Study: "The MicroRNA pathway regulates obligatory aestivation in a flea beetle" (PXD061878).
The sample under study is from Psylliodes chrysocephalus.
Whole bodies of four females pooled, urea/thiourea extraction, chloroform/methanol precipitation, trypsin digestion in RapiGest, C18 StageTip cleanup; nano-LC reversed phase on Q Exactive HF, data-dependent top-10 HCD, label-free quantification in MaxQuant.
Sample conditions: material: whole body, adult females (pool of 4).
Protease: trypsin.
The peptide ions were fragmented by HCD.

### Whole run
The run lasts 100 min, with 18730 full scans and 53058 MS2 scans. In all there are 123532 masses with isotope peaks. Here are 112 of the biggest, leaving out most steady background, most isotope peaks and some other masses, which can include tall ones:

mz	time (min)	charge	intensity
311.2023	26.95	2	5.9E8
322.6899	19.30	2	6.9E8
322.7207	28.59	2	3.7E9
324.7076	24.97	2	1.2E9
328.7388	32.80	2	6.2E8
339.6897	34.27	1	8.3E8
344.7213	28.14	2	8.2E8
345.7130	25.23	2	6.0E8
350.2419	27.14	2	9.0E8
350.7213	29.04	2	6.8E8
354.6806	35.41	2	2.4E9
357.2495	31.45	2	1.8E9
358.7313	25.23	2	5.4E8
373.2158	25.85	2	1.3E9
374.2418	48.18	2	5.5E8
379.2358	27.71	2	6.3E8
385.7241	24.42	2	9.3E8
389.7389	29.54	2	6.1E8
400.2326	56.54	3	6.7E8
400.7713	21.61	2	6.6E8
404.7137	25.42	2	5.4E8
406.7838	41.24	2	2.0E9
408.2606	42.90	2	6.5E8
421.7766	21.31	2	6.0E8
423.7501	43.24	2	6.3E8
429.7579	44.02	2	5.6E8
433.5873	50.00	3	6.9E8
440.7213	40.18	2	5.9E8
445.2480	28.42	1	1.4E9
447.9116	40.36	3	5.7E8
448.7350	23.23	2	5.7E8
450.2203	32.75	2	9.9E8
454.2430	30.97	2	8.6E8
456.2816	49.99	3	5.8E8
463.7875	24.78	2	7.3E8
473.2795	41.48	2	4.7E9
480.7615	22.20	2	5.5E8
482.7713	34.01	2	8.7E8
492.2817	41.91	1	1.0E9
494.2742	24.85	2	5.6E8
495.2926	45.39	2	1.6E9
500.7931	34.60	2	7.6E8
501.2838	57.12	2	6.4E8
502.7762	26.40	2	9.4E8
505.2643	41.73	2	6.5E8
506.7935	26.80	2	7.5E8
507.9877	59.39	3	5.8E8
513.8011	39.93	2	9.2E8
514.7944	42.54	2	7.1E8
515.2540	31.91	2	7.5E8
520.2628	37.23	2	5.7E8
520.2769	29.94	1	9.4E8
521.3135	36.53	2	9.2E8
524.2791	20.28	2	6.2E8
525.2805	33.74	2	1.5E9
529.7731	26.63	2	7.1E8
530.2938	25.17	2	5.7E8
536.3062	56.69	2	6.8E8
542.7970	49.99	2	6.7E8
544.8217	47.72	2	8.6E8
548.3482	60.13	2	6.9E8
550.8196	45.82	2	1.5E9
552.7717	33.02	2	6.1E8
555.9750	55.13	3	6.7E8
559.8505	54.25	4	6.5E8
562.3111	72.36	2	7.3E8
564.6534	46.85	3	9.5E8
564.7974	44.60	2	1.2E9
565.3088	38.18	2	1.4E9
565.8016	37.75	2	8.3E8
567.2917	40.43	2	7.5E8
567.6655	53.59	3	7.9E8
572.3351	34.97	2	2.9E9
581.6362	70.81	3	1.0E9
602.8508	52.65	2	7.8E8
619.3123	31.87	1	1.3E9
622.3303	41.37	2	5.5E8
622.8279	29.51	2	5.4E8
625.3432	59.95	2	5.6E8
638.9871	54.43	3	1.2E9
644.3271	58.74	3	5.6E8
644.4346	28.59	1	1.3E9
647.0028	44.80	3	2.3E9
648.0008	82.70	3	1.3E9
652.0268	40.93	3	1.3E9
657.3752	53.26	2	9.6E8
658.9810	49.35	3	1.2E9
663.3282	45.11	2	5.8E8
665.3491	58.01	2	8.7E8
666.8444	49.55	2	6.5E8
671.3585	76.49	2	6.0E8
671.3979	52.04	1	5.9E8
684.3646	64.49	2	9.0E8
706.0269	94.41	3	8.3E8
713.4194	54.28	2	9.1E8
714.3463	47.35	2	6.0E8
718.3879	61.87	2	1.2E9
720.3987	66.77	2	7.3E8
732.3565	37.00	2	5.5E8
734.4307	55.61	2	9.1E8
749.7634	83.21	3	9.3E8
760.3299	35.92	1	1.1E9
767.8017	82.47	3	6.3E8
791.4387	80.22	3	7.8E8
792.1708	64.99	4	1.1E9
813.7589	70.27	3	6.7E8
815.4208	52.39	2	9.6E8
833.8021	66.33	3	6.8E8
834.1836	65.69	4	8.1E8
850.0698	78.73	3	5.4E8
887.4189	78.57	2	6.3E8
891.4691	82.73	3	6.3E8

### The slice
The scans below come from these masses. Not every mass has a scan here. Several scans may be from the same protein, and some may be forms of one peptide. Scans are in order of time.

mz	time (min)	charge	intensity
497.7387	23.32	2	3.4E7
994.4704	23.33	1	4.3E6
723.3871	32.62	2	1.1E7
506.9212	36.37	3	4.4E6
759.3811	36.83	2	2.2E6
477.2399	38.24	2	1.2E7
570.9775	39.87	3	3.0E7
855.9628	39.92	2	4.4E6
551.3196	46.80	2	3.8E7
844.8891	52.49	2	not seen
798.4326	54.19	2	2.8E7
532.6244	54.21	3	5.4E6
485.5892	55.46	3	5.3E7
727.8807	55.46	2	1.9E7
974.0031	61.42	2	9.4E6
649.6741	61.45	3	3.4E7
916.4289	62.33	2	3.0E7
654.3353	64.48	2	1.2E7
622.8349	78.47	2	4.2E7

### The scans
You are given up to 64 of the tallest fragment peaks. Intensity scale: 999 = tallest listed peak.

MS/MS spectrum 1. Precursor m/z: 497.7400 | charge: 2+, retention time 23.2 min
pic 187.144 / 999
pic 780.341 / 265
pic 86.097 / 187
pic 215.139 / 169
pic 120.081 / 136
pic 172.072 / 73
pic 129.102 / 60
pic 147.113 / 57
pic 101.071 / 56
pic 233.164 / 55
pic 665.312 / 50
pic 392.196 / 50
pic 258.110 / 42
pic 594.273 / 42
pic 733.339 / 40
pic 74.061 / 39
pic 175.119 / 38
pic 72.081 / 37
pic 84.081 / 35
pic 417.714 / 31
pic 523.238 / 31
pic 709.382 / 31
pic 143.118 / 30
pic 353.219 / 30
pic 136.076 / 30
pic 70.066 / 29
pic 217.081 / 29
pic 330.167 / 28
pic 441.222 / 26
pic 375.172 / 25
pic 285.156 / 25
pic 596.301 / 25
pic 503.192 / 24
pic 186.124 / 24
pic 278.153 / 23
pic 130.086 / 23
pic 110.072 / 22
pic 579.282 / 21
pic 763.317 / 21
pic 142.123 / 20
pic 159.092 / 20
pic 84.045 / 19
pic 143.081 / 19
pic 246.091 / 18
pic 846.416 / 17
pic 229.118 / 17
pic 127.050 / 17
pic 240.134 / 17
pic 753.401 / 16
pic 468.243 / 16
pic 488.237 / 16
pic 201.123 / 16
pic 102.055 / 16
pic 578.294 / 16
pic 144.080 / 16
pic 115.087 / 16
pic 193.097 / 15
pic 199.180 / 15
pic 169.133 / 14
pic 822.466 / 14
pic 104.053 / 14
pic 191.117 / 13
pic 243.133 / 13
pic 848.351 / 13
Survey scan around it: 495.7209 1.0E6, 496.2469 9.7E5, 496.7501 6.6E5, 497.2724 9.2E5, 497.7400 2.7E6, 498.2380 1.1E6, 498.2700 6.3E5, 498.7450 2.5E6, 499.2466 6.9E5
Call: TIDAAMNMK (very high)
From: Pyruvate carboxylase (PSYICH_LOCUS11609, A0A9P0CYZ9)
Identified fragments: y1 at 147.113, y2 at 278.153, y3 at 392.196, y4 at 523.238, y5 at 594.273, y6 at 665.312, y7 at 780.341, b2 at 215.139, b3 at 330.167, y1-H2O at 129.102, y1-NH3 at 130.086, y3-NH3 at 375.172, y7-NH3 at 763.317, a1 at 74.061, a2 at 187.144, int. AA-CO at 115.087, int. AA at 143.081, int. ID-CO at 201.123, int. ID at 229.118, int. MN at 246.091, int. DAA at 258.110, K-NH3 immonium at 84.081, L/I immonium at 86.097, M immonium at 104.053

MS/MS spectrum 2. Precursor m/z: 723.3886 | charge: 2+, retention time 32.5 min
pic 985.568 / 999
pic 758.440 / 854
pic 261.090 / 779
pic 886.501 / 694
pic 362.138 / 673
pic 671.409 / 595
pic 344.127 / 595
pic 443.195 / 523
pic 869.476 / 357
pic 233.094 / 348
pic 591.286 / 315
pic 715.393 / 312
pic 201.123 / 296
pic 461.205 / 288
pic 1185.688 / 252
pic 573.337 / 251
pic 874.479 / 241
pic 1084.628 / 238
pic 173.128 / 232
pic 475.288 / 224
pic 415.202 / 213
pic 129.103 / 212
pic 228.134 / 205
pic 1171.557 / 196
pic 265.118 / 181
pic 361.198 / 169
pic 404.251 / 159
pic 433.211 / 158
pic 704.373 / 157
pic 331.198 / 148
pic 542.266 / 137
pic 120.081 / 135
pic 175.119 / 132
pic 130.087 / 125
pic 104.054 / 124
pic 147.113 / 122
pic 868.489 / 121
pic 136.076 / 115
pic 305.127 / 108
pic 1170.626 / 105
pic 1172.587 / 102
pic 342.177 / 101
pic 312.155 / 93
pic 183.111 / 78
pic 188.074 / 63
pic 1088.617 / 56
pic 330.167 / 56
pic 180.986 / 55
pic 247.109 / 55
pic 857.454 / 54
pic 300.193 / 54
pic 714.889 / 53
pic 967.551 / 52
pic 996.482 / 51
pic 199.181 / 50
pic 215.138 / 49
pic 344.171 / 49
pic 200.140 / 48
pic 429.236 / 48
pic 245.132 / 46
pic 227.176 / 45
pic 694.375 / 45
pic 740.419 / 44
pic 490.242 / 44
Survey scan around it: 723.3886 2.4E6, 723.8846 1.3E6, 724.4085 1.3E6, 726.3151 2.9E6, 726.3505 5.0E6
Call: METVVQSPVAGTVK (very high)
From: Pyruvate carboxylase (PSYICH_LOCUS11609, A0A9P0CYZ9)
Identified fragments: y1 at 147.113, y4 at 404.251, y5 at 475.288, y7 at 671.409, y8 at 758.440, y9 at 886.501, y10 at 985.568, y11 at 1084.628, y12 at 1185.688, b2 at 261.090, b3 at 362.138, b4 at 461.205, y1-H2O at 129.103, y1-NH3 at 130.087, y9-H2O at 868.489, y9-NH3 at 869.476, y10-H2O at 967.551, b3-H2O at 344.127, b4-H2O at 443.195, b5-H2O at 542.266, a2 at 233.094, a4 at 433.211, int. TV-CO at 173.128, int. TV-H2O at 183.111, int. VQ-CO at 200.140, int. TV at 201.123, int. VQ at 228.134, int. TVV at 300.193, int. ETV-H2O at 312.155, int. ETV at 330.167, int. ETVV at 429.236, M immonium at 104.054

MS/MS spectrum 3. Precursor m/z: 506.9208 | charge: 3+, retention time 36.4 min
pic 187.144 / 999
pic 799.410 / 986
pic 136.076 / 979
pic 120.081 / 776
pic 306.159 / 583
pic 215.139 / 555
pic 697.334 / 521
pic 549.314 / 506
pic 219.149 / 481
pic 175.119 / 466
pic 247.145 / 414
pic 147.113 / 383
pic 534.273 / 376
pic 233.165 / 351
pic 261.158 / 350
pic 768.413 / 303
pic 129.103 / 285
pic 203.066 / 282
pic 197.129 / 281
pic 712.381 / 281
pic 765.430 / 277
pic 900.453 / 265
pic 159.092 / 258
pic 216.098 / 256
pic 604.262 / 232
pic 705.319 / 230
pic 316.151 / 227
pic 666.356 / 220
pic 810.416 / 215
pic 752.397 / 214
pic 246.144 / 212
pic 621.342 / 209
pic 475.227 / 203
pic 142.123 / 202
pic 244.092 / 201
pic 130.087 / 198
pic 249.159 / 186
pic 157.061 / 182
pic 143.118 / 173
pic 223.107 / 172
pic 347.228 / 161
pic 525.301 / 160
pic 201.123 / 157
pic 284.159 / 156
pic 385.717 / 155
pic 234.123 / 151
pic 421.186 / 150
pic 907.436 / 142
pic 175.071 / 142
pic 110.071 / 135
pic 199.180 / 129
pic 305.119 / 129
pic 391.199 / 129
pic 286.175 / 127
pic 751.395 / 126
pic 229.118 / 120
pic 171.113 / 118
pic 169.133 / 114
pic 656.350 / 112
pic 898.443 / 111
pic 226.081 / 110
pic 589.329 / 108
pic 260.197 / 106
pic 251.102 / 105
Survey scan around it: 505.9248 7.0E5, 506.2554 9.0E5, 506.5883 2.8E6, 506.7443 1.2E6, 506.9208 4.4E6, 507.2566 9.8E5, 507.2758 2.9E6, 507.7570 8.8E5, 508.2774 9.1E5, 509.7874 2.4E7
Call: TLAVAEDLTENGER as its M+1 isotope (high)
From: Pyruvate carboxylase (PSYICH_LOCUS11609, A0A9P0CYZ9)
Identified fragments: y1 at 175.119, y4 at 475.227, y5 at 604.262, y6 at 705.319, b2 at 215.139, b3 at 286.175, b2-H2O at 197.129, a2 at 187.144

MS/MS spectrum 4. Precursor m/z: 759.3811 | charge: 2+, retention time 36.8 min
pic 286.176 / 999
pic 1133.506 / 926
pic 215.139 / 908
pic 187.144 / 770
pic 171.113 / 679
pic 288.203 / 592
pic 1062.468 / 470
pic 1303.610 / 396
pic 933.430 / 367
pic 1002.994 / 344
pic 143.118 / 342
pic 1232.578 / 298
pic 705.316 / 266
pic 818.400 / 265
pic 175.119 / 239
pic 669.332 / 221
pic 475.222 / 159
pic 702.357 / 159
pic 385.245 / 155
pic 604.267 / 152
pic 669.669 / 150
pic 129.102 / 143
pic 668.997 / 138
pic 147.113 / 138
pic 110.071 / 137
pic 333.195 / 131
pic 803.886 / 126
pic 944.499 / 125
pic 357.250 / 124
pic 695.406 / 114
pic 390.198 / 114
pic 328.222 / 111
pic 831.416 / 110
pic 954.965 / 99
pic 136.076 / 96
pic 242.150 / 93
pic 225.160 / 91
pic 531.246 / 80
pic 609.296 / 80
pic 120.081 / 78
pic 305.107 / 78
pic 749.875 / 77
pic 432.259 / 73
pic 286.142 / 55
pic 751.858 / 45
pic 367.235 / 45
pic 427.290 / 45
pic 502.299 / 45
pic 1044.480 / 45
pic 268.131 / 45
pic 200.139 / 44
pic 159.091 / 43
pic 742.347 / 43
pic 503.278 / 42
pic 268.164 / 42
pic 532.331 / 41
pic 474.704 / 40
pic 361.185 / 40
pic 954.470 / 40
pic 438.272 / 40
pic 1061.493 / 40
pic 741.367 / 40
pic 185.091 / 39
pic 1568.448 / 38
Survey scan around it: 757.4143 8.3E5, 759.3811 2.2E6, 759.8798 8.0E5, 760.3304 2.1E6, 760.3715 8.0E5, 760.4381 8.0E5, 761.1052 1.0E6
Call: TLAVAEDLTENGER (high)
From: Pyruvate carboxylase (PSYICH_LOCUS11609, A0A9P0CYZ9)
Identified fragments: y1 at 175.119, y3 at 361.185, y4 at 475.222, y5 at 604.267, y6 at 705.316, y7 at 818.400, y8 at 933.430, y9 at 1062.468, y10 at 1133.506, y11 at 1232.578, y12 at 1303.610, b2 at 215.139, b3 at 286.176, b4 at 385.245, b3-H2O at 268.164, b4-H2O at 367.235, b5-H2O at 438.272, a2 at 187.144, a4 at 357.250, int. AV-CO at 143.118, int. AV at 171.113, int. AVA at 242.150

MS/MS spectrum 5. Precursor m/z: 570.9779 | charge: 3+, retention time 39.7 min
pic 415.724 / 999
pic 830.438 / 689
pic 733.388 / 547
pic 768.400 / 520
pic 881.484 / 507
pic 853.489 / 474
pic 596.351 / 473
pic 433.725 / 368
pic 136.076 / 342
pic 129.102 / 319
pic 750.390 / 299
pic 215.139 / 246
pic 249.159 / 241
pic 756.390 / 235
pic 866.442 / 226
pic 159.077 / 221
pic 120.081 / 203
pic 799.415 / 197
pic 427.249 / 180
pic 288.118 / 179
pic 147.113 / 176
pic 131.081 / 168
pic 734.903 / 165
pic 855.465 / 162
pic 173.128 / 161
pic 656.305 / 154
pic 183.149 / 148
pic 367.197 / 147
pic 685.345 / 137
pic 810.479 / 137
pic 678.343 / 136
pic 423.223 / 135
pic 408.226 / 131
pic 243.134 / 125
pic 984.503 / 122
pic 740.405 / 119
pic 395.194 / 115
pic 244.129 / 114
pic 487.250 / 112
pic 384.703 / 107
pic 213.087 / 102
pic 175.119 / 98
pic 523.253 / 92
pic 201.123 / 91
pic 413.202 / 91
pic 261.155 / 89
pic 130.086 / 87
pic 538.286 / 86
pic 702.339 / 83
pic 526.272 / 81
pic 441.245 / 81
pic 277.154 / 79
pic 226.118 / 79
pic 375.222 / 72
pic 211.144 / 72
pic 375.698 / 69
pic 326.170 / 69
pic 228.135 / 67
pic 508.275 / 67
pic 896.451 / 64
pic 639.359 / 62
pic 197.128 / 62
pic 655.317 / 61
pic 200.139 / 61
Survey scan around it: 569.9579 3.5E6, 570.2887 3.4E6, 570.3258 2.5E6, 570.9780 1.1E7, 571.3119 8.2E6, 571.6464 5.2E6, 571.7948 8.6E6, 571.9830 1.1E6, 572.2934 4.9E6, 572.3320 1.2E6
Call: IEGRPGASLPPLDFNK (very high)
From: Pyruvate carboxylase (PSYICH_LOCUS11609, A0A9P0CYZ9)
Identified fragments: y1 at 147.113, y2 at 261.155, y2++ at 131.081, y3 at 408.226, y4 at 523.253, y6 at 733.388, y6++ at 367.197, y7 at 830.438, y7++ at 415.724, y14++ at 734.903, y15++ at 799.415, b2 at 243.134, b5++ at 277.154, b8 at 768.400, b8++ at 384.703, b9 at 881.484, b9++ at 441.245, y1-H2O at 129.102, y1-NH3 at 130.086, y2-NH3 at 244.129, b8-H2O at 750.390, b8-H2O++ at 375.698, a2 at 215.139, a8 at 740.405, a9 at 853.489, int. AS at 159.077, int. SL-CO at 173.128, int. LP-CO at 183.149, int. SL at 201.123, int. LP at 211.144, int. PGA at 226.118, int. PLD at 326.170, int. PPLD at 423.223, F immonium at 120.081

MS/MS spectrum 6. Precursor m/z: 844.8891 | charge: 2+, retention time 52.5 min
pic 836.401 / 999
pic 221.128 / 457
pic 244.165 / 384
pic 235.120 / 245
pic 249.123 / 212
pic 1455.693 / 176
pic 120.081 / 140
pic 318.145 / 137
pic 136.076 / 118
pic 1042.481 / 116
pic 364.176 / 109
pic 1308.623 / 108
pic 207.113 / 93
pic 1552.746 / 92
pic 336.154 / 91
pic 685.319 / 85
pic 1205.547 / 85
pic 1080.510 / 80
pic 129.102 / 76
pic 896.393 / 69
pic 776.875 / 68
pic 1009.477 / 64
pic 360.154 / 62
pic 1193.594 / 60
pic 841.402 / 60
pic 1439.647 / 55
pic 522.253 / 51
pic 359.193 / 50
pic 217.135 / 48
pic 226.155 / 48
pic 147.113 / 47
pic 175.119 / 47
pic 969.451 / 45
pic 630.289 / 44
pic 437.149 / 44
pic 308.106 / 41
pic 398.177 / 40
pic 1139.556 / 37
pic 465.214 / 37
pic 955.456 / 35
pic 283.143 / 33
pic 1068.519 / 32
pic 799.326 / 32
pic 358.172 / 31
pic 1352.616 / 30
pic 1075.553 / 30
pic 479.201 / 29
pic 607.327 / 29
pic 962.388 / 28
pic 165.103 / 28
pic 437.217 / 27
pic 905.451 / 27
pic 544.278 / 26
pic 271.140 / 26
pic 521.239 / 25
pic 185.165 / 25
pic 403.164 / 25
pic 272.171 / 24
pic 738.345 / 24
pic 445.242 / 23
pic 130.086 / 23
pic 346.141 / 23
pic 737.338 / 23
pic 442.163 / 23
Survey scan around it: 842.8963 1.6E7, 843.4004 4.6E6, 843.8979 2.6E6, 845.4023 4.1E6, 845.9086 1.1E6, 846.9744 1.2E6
Call: TFSFYSNGVYYDPK as its M+1 isotope (high)
From: Digestive cysteine proteinase 1 (PSYICH_LOCUS10372, A0A9P0GGN1)
Identified fragments: y1 at 147.113, y2 at 244.165, y3 at 359.193, y4 at 522.253, y5 at 685.319, y7 at 841.402, y8 at 955.456, y9 at 1042.481, y10 at 1205.547, y11 at 1352.616, y12 at 1439.647, b2 at 249.123, b3 at 336.154, y1-H2O at 129.102, y1-NH3 at 130.086, y2-H2O at 226.155, b3-H2O at 318.145, b4-H2O at 465.214, a2 at 221.128, int. NGV at 271.140, int. SNGV at 358.172, int. YYD at 442.163, F immonium at 120.081, Y immonium at 136.076
Probable second peptide in the scan: HPFDLALC[Carbamidomethyl]ETSFPR (2+), giving y1 at 175.119, b2 at 235.120, y2 at 272.171, y7 at 896.393, y8 at 1009.477, y9 at 1080.510, y10 at 1193.594, y11 at 1308.623, y12 at 1455.693, y13 at 1552.746

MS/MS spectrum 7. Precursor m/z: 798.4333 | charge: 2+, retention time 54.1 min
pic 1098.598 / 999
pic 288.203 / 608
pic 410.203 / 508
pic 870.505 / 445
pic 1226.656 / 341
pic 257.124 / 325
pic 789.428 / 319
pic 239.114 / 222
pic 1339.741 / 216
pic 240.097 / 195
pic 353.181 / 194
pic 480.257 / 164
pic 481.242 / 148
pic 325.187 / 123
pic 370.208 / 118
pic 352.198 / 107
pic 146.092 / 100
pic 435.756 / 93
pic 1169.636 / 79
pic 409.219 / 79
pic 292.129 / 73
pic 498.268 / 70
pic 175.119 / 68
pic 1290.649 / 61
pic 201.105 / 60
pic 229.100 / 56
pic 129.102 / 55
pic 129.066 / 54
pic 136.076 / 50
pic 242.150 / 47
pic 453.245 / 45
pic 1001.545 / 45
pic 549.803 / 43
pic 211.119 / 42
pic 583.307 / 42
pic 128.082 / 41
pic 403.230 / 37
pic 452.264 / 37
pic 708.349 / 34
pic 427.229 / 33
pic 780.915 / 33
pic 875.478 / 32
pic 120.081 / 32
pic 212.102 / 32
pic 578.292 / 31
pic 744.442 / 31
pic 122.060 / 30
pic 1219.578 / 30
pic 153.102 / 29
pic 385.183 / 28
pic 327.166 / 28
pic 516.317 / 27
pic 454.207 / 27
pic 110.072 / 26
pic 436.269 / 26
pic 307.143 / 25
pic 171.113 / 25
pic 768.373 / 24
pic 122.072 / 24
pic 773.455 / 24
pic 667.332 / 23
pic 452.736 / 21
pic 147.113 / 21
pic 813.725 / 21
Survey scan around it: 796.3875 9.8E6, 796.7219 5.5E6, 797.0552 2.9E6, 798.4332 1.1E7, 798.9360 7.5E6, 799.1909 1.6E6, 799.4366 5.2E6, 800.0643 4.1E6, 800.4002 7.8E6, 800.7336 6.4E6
Call: QQIGAPMPGTVIDIR (very high)
From: Pyruvate carboxylase (PSYICH_LOCUS11609, A0A9P0CYZ9)
Identified fragments: y1 at 175.119, y2 at 288.203, y3 at 403.230, y4 at 516.317, y7 at 773.455, y8 at 870.505, y8++ at 435.756, y9 at 1001.545, y10 at 1098.598, y10++ at 549.803, y11 at 1169.636, y12 at 1226.656, y13 at 1339.741, b2 at 257.124, b3 at 370.208, b4 at 427.229, b5 at 498.268, b2-H2O at 239.114, b2-NH3 at 240.097, b3-H2O at 352.198, b3-NH3 at 353.181, b4-H2O at 409.219, b4-NH3 at 410.203, b5-H2O at 480.257, b5-NH3 at 481.242, b6-NH3 at 578.292, b7-H2O at 708.349, b13-H2O at 1290.649, precursor-H2O++ at 789.428, int. GA at 129.066, int. IG at 171.113, int. PM-CO at 201.105, int. PM at 229.100, int. QI at 242.150, int. PGTVID at 583.307

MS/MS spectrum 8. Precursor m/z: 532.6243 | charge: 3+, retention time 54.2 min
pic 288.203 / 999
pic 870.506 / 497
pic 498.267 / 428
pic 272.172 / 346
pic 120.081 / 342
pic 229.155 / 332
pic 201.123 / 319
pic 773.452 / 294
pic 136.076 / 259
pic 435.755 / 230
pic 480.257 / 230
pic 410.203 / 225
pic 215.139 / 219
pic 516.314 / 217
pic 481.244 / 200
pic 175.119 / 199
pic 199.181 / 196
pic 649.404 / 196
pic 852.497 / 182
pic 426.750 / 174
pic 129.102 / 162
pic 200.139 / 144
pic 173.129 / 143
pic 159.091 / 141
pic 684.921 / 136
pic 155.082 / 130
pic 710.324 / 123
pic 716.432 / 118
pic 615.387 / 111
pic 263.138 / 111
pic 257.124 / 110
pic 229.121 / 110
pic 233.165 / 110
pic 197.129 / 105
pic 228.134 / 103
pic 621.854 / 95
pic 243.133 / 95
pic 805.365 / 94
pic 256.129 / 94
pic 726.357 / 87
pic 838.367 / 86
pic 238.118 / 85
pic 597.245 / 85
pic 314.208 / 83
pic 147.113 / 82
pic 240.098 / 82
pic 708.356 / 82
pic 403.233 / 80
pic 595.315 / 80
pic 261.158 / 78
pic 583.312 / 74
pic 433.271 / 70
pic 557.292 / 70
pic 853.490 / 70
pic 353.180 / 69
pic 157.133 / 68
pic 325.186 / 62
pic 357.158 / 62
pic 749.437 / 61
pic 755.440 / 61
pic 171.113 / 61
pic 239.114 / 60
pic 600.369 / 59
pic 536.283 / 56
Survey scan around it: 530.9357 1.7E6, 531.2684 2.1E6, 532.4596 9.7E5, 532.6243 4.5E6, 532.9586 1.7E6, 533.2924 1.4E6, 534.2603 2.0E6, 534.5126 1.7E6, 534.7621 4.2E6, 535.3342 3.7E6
Same neutral mass as scan 7, in a different charge state and at about the same time. Shared peaks include that scan's b5, y1, y2, y3, y4, y7, y8 and y8++.
Call: QQIGAPMPGTVIDIR (very high)
From: Pyruvate carboxylase (PSYICH_LOCUS11609, A0A9P0CYZ9)
Identified fragments: y1 at 175.119, y2 at 288.203, y3 at 403.233, y4 at 516.314, y5 at 615.387, y6 at 716.432, y7 at 773.452, y8 at 870.506, y8++ at 435.755, b2 at 257.124, b5 at 498.267, b6 at 595.315, b7 at 726.357, y7-H2O at 755.440, y8-H2O at 852.497, y8-H2O++ at 426.750, b2-H2O at 239.114, b2-NH3 at 240.098, b3-NH3 at 353.180, b4-NH3 at 410.203, b5-H2O at 480.257, b5-NH3 at 481.244, b7-H2O at 708.356, int. PG at 155.082, int. IG at 171.113, int. TV-CO at 173.129, int. TV at 201.123, int. ID at 229.121, int. PGT-H2O at 238.118, int. PGT at 256.129, int. TVI at 314.208, int. GAPM at 357.158, int. PGTVID at 583.312

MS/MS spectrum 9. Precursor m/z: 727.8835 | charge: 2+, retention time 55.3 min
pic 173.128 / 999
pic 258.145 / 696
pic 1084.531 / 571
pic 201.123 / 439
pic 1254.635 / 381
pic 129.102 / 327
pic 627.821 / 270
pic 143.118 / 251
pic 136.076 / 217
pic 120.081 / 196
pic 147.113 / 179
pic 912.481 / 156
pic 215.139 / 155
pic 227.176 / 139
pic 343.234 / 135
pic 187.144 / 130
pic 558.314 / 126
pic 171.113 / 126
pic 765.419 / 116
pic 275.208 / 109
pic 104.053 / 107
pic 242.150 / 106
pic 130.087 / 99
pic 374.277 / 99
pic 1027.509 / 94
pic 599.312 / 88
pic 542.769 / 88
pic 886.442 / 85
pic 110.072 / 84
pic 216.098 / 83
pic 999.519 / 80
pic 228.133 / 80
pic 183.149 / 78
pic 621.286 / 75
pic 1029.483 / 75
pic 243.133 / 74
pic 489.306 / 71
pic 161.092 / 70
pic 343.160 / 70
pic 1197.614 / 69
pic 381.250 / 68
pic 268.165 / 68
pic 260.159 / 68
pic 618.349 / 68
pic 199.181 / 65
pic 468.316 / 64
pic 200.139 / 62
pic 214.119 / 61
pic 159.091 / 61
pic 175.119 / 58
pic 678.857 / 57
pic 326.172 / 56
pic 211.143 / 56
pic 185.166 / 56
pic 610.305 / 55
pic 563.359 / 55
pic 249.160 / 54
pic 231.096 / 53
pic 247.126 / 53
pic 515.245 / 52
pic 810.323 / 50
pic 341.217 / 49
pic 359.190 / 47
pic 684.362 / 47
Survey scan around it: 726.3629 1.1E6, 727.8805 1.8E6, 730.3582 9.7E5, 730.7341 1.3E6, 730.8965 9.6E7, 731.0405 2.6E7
Call: SLGLGDFFEDVKK (very high)
From: Pyruvate carboxylase (PSYICH_LOCUS11609, A0A9P0CYZ9)
Identified fragments: y1 at 147.113, y2 at 275.208, y3 at 374.277, y4 at 489.306, y5 at 618.349, y6 at 765.419, y7 at 912.481, y8 at 1027.509, y9 at 1084.531, y9++ at 542.769, y10 at 1197.614, y10++ at 599.312, y11 at 1254.635, y11++ at 627.821, y12++ at 684.362, b2 at 201.123, b3 at 258.145, y1-H2O at 129.102, y1-NH3 at 130.087, a2 at 173.128, int. LG-CO at 143.118, int. LG at 171.113, int. GLG at 228.133, int. LGLG at 341.217, int. GLGD at 343.160, F immonium at 120.081

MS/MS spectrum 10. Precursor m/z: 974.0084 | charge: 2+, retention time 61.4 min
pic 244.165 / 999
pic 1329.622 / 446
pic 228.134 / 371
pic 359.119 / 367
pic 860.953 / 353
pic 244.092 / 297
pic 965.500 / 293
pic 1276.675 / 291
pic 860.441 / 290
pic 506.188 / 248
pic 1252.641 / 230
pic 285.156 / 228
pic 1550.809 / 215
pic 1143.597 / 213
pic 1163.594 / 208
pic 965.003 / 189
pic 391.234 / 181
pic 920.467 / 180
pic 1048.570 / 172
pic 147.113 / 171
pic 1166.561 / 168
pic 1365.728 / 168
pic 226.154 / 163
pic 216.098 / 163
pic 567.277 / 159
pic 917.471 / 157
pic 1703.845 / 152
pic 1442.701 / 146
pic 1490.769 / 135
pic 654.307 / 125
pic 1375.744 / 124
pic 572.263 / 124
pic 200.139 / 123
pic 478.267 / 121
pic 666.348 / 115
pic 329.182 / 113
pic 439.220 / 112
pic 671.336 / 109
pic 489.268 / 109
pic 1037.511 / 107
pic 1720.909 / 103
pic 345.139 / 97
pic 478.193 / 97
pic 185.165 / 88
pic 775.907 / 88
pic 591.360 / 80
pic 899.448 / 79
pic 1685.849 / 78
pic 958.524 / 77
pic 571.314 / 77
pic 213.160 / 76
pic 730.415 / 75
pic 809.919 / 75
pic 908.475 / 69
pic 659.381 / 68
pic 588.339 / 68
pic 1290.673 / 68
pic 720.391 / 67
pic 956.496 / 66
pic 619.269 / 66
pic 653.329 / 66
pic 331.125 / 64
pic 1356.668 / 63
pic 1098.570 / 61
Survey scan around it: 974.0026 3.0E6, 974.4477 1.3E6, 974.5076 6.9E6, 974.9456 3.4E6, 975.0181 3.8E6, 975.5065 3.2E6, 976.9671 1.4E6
Call: LNTQDVLDKAEELSFPK (very high)
From: Pyruvate carboxylase (PSYICH_LOCUS11609, A0A9P0CYZ9)
Identified fragments: y1 at 147.113, y2 at 244.165, y3 at 391.234, y4 at 478.267, y6 at 720.391, y8 at 920.467, y9 at 1048.570, y10 at 1163.594, y11 at 1276.675, y12 at 1375.744, y13 at 1490.769, y14++ at 809.919, y15++ at 860.441, y16++ at 917.471, b2 at 228.134, b3 at 329.182, b5 at 572.263, b6 at 671.336, b8 at 899.448, b10 at 1098.570, b12 at 1356.668, b15 at 1703.845, y2-H2O at 226.154, b6-H2O at 653.329, b6-NH3 at 654.307, b15-H2O at 1685.849, a2 at 200.139, precursor-H2O++ at 965.003, precursor-NH3++ at 965.500, int. VL-CO at 185.165, int. VL at 213.160, int. NT at 216.098, int. TQD at 345.139
Probable second peptide in the scan: NEDFIYEEELVQYEK (2+), giving b2 at 244.092, b3 at 359.119, y3 at 439.220, b4 at 506.188, y4 at 567.277, b5 at 619.269, y5 at 666.348, y7 at 908.475, y8 at 1037.511, y9 at 1166.561, y10 at 1329.622, y11 at 1442.701

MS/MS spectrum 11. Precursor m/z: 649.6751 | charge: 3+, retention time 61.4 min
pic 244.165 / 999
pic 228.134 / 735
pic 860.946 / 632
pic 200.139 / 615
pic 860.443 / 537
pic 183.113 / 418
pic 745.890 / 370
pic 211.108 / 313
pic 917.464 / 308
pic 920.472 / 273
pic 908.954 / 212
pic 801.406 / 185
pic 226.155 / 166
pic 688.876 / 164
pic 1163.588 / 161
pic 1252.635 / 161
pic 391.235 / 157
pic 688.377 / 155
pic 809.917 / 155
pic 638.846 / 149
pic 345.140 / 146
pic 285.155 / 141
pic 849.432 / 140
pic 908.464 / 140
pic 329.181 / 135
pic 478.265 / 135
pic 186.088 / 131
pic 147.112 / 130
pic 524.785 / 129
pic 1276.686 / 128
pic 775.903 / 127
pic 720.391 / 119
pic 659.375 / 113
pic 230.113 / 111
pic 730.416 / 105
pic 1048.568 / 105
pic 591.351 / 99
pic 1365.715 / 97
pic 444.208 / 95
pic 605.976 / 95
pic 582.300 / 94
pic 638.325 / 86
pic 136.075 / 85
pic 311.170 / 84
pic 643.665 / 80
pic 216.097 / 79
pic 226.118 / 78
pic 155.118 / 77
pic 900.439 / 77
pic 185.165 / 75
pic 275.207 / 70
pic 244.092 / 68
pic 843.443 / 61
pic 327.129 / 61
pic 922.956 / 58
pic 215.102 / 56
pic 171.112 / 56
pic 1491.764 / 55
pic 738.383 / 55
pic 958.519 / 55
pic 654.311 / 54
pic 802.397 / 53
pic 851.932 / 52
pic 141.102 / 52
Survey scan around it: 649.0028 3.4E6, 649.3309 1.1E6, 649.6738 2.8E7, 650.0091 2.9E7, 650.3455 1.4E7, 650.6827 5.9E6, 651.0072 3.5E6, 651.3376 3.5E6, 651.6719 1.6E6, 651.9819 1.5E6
The same neutral mass as scan 10, at another charge and at about the same time. The peaks in common include that scan's y6, y8, y9, y10, y11, y14++, y15++ and y16++.
Call: LNTQDVLDKAEELSFPK (very high)
From: Pyruvate carboxylase (PSYICH_LOCUS11609, A0A9P0CYZ9)
Identified fragments: y1 at 147.112, y2 at 244.165, y3 at 391.235, y4 at 478.265, y5 at 591.351, y6 at 720.391, y7 at 849.432, y8 at 920.472, y9 at 1048.568, y9++ at 524.785, y10 at 1163.588, y10++ at 582.300, y11 at 1276.686, y11++ at 638.846, y12++ at 688.377, y13++ at 745.890, y14++ at 809.917, y15++ at 860.443, y16++ at 917.464, b2 at 228.134, b3 at 329.181, y2-H2O at 226.155, y14-NH3++ at 801.406, y15-NH3++ at 851.932, y16-H2O++ at 908.464, y16-NH3++ at 908.954, b2-NH3 at 211.108, b3-H2O at 311.170, b6-NH3 at 654.311, a2 at 200.139, precursor-H2O+++ at 643.665, int. DV at 215.102, int. NT at 216.097, int. TQ at 230.113, int. QD at 244.092, int. TQD-H2O at 327.129, int. TQD at 345.140, int. TQDV at 444.208, y12++ M+1 at 688.876, y15++ M+1 at 860.946

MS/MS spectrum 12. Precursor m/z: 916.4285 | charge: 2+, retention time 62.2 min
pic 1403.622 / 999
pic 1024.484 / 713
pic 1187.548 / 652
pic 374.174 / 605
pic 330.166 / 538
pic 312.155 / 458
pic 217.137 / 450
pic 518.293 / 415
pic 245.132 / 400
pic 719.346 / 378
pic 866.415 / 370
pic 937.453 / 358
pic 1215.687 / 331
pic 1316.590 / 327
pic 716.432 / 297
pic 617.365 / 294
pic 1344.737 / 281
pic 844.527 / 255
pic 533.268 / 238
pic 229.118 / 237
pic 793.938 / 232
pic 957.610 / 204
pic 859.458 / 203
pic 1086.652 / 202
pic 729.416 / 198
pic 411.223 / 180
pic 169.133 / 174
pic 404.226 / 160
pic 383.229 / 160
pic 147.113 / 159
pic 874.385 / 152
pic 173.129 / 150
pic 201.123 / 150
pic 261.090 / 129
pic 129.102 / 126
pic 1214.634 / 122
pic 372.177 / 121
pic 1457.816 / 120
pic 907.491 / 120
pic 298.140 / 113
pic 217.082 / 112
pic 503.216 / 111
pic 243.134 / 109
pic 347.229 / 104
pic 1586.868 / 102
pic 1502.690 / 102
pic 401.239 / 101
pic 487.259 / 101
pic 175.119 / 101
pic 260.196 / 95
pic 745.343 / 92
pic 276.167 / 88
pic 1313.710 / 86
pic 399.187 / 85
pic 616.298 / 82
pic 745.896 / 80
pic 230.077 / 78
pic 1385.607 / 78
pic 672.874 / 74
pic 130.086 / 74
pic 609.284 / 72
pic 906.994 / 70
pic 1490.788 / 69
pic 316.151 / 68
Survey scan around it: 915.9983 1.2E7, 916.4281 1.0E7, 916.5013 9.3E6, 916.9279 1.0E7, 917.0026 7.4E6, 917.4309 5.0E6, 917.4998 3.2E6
Call: LDTVSEYSAFWEQTR (very high)
From: Pyruvate carboxylase (PSYICH_LOCUS11609, A0A9P0CYZ9)
Identified fragments: y1 at 175.119, y2 at 276.167, y3 at 404.226, y4 at 533.268, y5 at 719.346, y6 at 866.415, y7 at 937.453, y8 at 1024.484, y9 at 1187.548, y10 at 1316.590, y11 at 1403.622, y12 at 1502.690, b2 at 229.118, b3 at 330.166, y11-H2O at 1385.607, b3-H2O at 312.155, b4-H2O at 411.223, a2 at 201.123, int. DT at 217.082, int. DTV-H2O at 298.140, int. DTV at 316.151

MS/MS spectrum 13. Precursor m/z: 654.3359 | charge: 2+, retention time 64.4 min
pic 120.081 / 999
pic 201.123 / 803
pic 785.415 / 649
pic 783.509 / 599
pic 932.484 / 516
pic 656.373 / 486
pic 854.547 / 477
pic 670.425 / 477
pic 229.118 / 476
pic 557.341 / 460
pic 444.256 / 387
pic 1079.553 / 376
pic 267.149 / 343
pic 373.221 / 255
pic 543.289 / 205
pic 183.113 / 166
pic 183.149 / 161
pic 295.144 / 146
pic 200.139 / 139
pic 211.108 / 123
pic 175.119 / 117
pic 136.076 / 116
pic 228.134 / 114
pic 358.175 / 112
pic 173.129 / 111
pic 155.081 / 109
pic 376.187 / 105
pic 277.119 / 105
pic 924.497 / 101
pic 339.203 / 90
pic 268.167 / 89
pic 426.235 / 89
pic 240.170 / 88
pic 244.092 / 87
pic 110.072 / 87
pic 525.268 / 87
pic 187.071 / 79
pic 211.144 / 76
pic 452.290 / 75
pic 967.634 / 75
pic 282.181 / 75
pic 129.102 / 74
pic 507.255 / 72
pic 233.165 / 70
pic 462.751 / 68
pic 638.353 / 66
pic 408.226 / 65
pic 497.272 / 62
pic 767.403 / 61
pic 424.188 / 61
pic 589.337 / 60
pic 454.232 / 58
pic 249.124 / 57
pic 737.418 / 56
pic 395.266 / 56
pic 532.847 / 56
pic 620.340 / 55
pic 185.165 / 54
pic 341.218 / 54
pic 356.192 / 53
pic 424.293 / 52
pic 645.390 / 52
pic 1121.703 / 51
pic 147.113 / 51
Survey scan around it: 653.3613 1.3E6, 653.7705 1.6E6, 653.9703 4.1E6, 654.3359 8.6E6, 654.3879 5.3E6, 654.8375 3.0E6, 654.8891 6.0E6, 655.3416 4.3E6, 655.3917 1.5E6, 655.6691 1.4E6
Call: EVFFELN[Ammonia-loss]GTLR (moderate)
From: Pyruvate carboxylase (PSYICH_LOCUS11609, A0A9P0CYZ9), if the peptide is right
Identified fragments: y1 at 175.119, y5 at 543.289, y6 at 656.373, y7 at 785.415, y8 at 932.484, y9 at 1079.553, b2 at 229.118, b3 at 376.187, y7-H2O at 767.403, b2-H2O at 211.108, b3-H2O at 358.175, a2 at 201.123, int. FE-CO at 249.124, int. FF-CO at 267.149, int. FE at 277.119, int. FF at 295.144, int. FFE at 424.188, F immonium at 120.081

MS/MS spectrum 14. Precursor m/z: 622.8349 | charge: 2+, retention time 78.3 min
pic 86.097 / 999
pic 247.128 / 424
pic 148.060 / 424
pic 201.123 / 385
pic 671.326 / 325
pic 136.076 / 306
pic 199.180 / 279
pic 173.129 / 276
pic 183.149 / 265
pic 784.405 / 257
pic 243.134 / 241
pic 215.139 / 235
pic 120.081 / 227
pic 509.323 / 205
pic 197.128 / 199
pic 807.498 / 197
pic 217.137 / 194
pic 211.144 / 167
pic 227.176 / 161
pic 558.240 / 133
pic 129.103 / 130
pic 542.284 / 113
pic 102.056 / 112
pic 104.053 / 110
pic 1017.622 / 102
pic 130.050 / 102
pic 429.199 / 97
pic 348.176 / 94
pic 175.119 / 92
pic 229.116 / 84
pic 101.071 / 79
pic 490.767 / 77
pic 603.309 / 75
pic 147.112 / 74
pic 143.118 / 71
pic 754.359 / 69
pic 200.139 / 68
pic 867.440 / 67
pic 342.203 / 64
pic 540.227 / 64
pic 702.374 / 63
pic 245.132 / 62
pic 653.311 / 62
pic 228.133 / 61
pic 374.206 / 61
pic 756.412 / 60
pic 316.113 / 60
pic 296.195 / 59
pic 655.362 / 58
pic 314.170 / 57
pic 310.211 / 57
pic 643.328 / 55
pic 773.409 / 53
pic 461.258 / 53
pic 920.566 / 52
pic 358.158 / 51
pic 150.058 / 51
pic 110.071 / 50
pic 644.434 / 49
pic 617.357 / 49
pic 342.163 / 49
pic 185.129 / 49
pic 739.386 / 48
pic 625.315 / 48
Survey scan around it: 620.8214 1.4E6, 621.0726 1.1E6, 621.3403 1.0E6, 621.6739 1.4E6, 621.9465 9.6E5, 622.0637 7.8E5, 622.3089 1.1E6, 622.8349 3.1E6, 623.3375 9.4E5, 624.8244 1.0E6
Call: LEAEDLIITVE (very high)
From: Pyruvate carboxylase (PSYICH_LOCUS11609, A0A9P0CYZ9)
Identified fragments: y1 at 148.060, y2 at 247.128, y3 at 348.176, y4 at 461.258, b2 at 243.134, b3 at 314.170, b5 at 558.240, b6 at 671.326, b7 at 784.405, y1-H2O at 130.050, y2-H2O at 229.116, b5-H2O at 540.227, b6-H2O at 653.311, a2 at 215.139, a6 at 643.328, a7 at 756.412, int. AED at 316.113, int. DLI at 342.203, int. EDL at 358.158, int. AEDL at 429.199, L/I immonium at 86.097, E immonium at 102.056

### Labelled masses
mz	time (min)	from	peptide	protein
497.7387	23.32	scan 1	TIDAAMNMK	Pyruvate carboxylase (A0A9P0CYZ9)
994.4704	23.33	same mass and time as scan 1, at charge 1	TIDAAMNMK	Pyruvate carboxylase (A0A9P0CYZ9)
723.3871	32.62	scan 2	METVVQSPVAGTVK	Pyruvate carboxylase (A0A9P0CYZ9)
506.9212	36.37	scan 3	TLAVAEDLTENGER as its M+1 isotope	Pyruvate carboxylase (A0A9P0CYZ9)
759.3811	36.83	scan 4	TLAVAEDLTENGER	Pyruvate carboxylase (A0A9P0CYZ9)
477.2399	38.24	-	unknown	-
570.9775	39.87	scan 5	IEGRPGASLPPLDFNK	Pyruvate carboxylase (A0A9P0CYZ9)
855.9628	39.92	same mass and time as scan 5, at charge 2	IEGRPGASLPPLDFNK	Pyruvate carboxylase (A0A9P0CYZ9)
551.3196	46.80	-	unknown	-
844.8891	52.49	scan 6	TFSFYSNGVYYDPK as its M+1 isotope	Digestive cysteine proteinase 1 (A0A9P0GGN1)
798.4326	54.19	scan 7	QQIGAPMPGTVIDIR	Pyruvate carboxylase (A0A9P0CYZ9)
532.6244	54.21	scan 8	QQIGAPMPGTVIDIR	Pyruvate carboxylase (A0A9P0CYZ9)
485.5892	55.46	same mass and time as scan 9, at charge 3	SLGLGDFFEDVKK	Pyruvate carboxylase (A0A9P0CYZ9)
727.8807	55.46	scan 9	SLGLGDFFEDVKK	Pyruvate carboxylase (A0A9P0CYZ9)
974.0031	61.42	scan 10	LNTQDVLDKAEELSFPK	Pyruvate carboxylase (A0A9P0CYZ9)
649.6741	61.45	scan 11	LNTQDVLDKAEELSFPK	Pyruvate carboxylase (A0A9P0CYZ9)
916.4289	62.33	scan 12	LDTVSEYSAFWEQTR	Pyruvate carboxylase (A0A9P0CYZ9)
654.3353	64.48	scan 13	EVFFELN[Ammonia-loss]GTLR (uncertain)	Pyruvate carboxylase (A0A9P0CYZ9), if the peptide is right
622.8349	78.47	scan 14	LEAEDLIITVE	Pyruvate carboxylase (A0A9P0CYZ9)

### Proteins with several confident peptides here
- Scans 1, 2, 3, 4, 5, 7, 8, 9, 10, 11, 12 and 14: 9 peptides of Pyruvate carboxylase (PSYICH_LOCUS11609, A0A9P0CYZ9). These scans cover residues 834-848, 886-898, 932-948, 980-995, 1067-1080, 1116-1130 and 1151-1184 of its 1184 residues. Scan 13 may belong here too.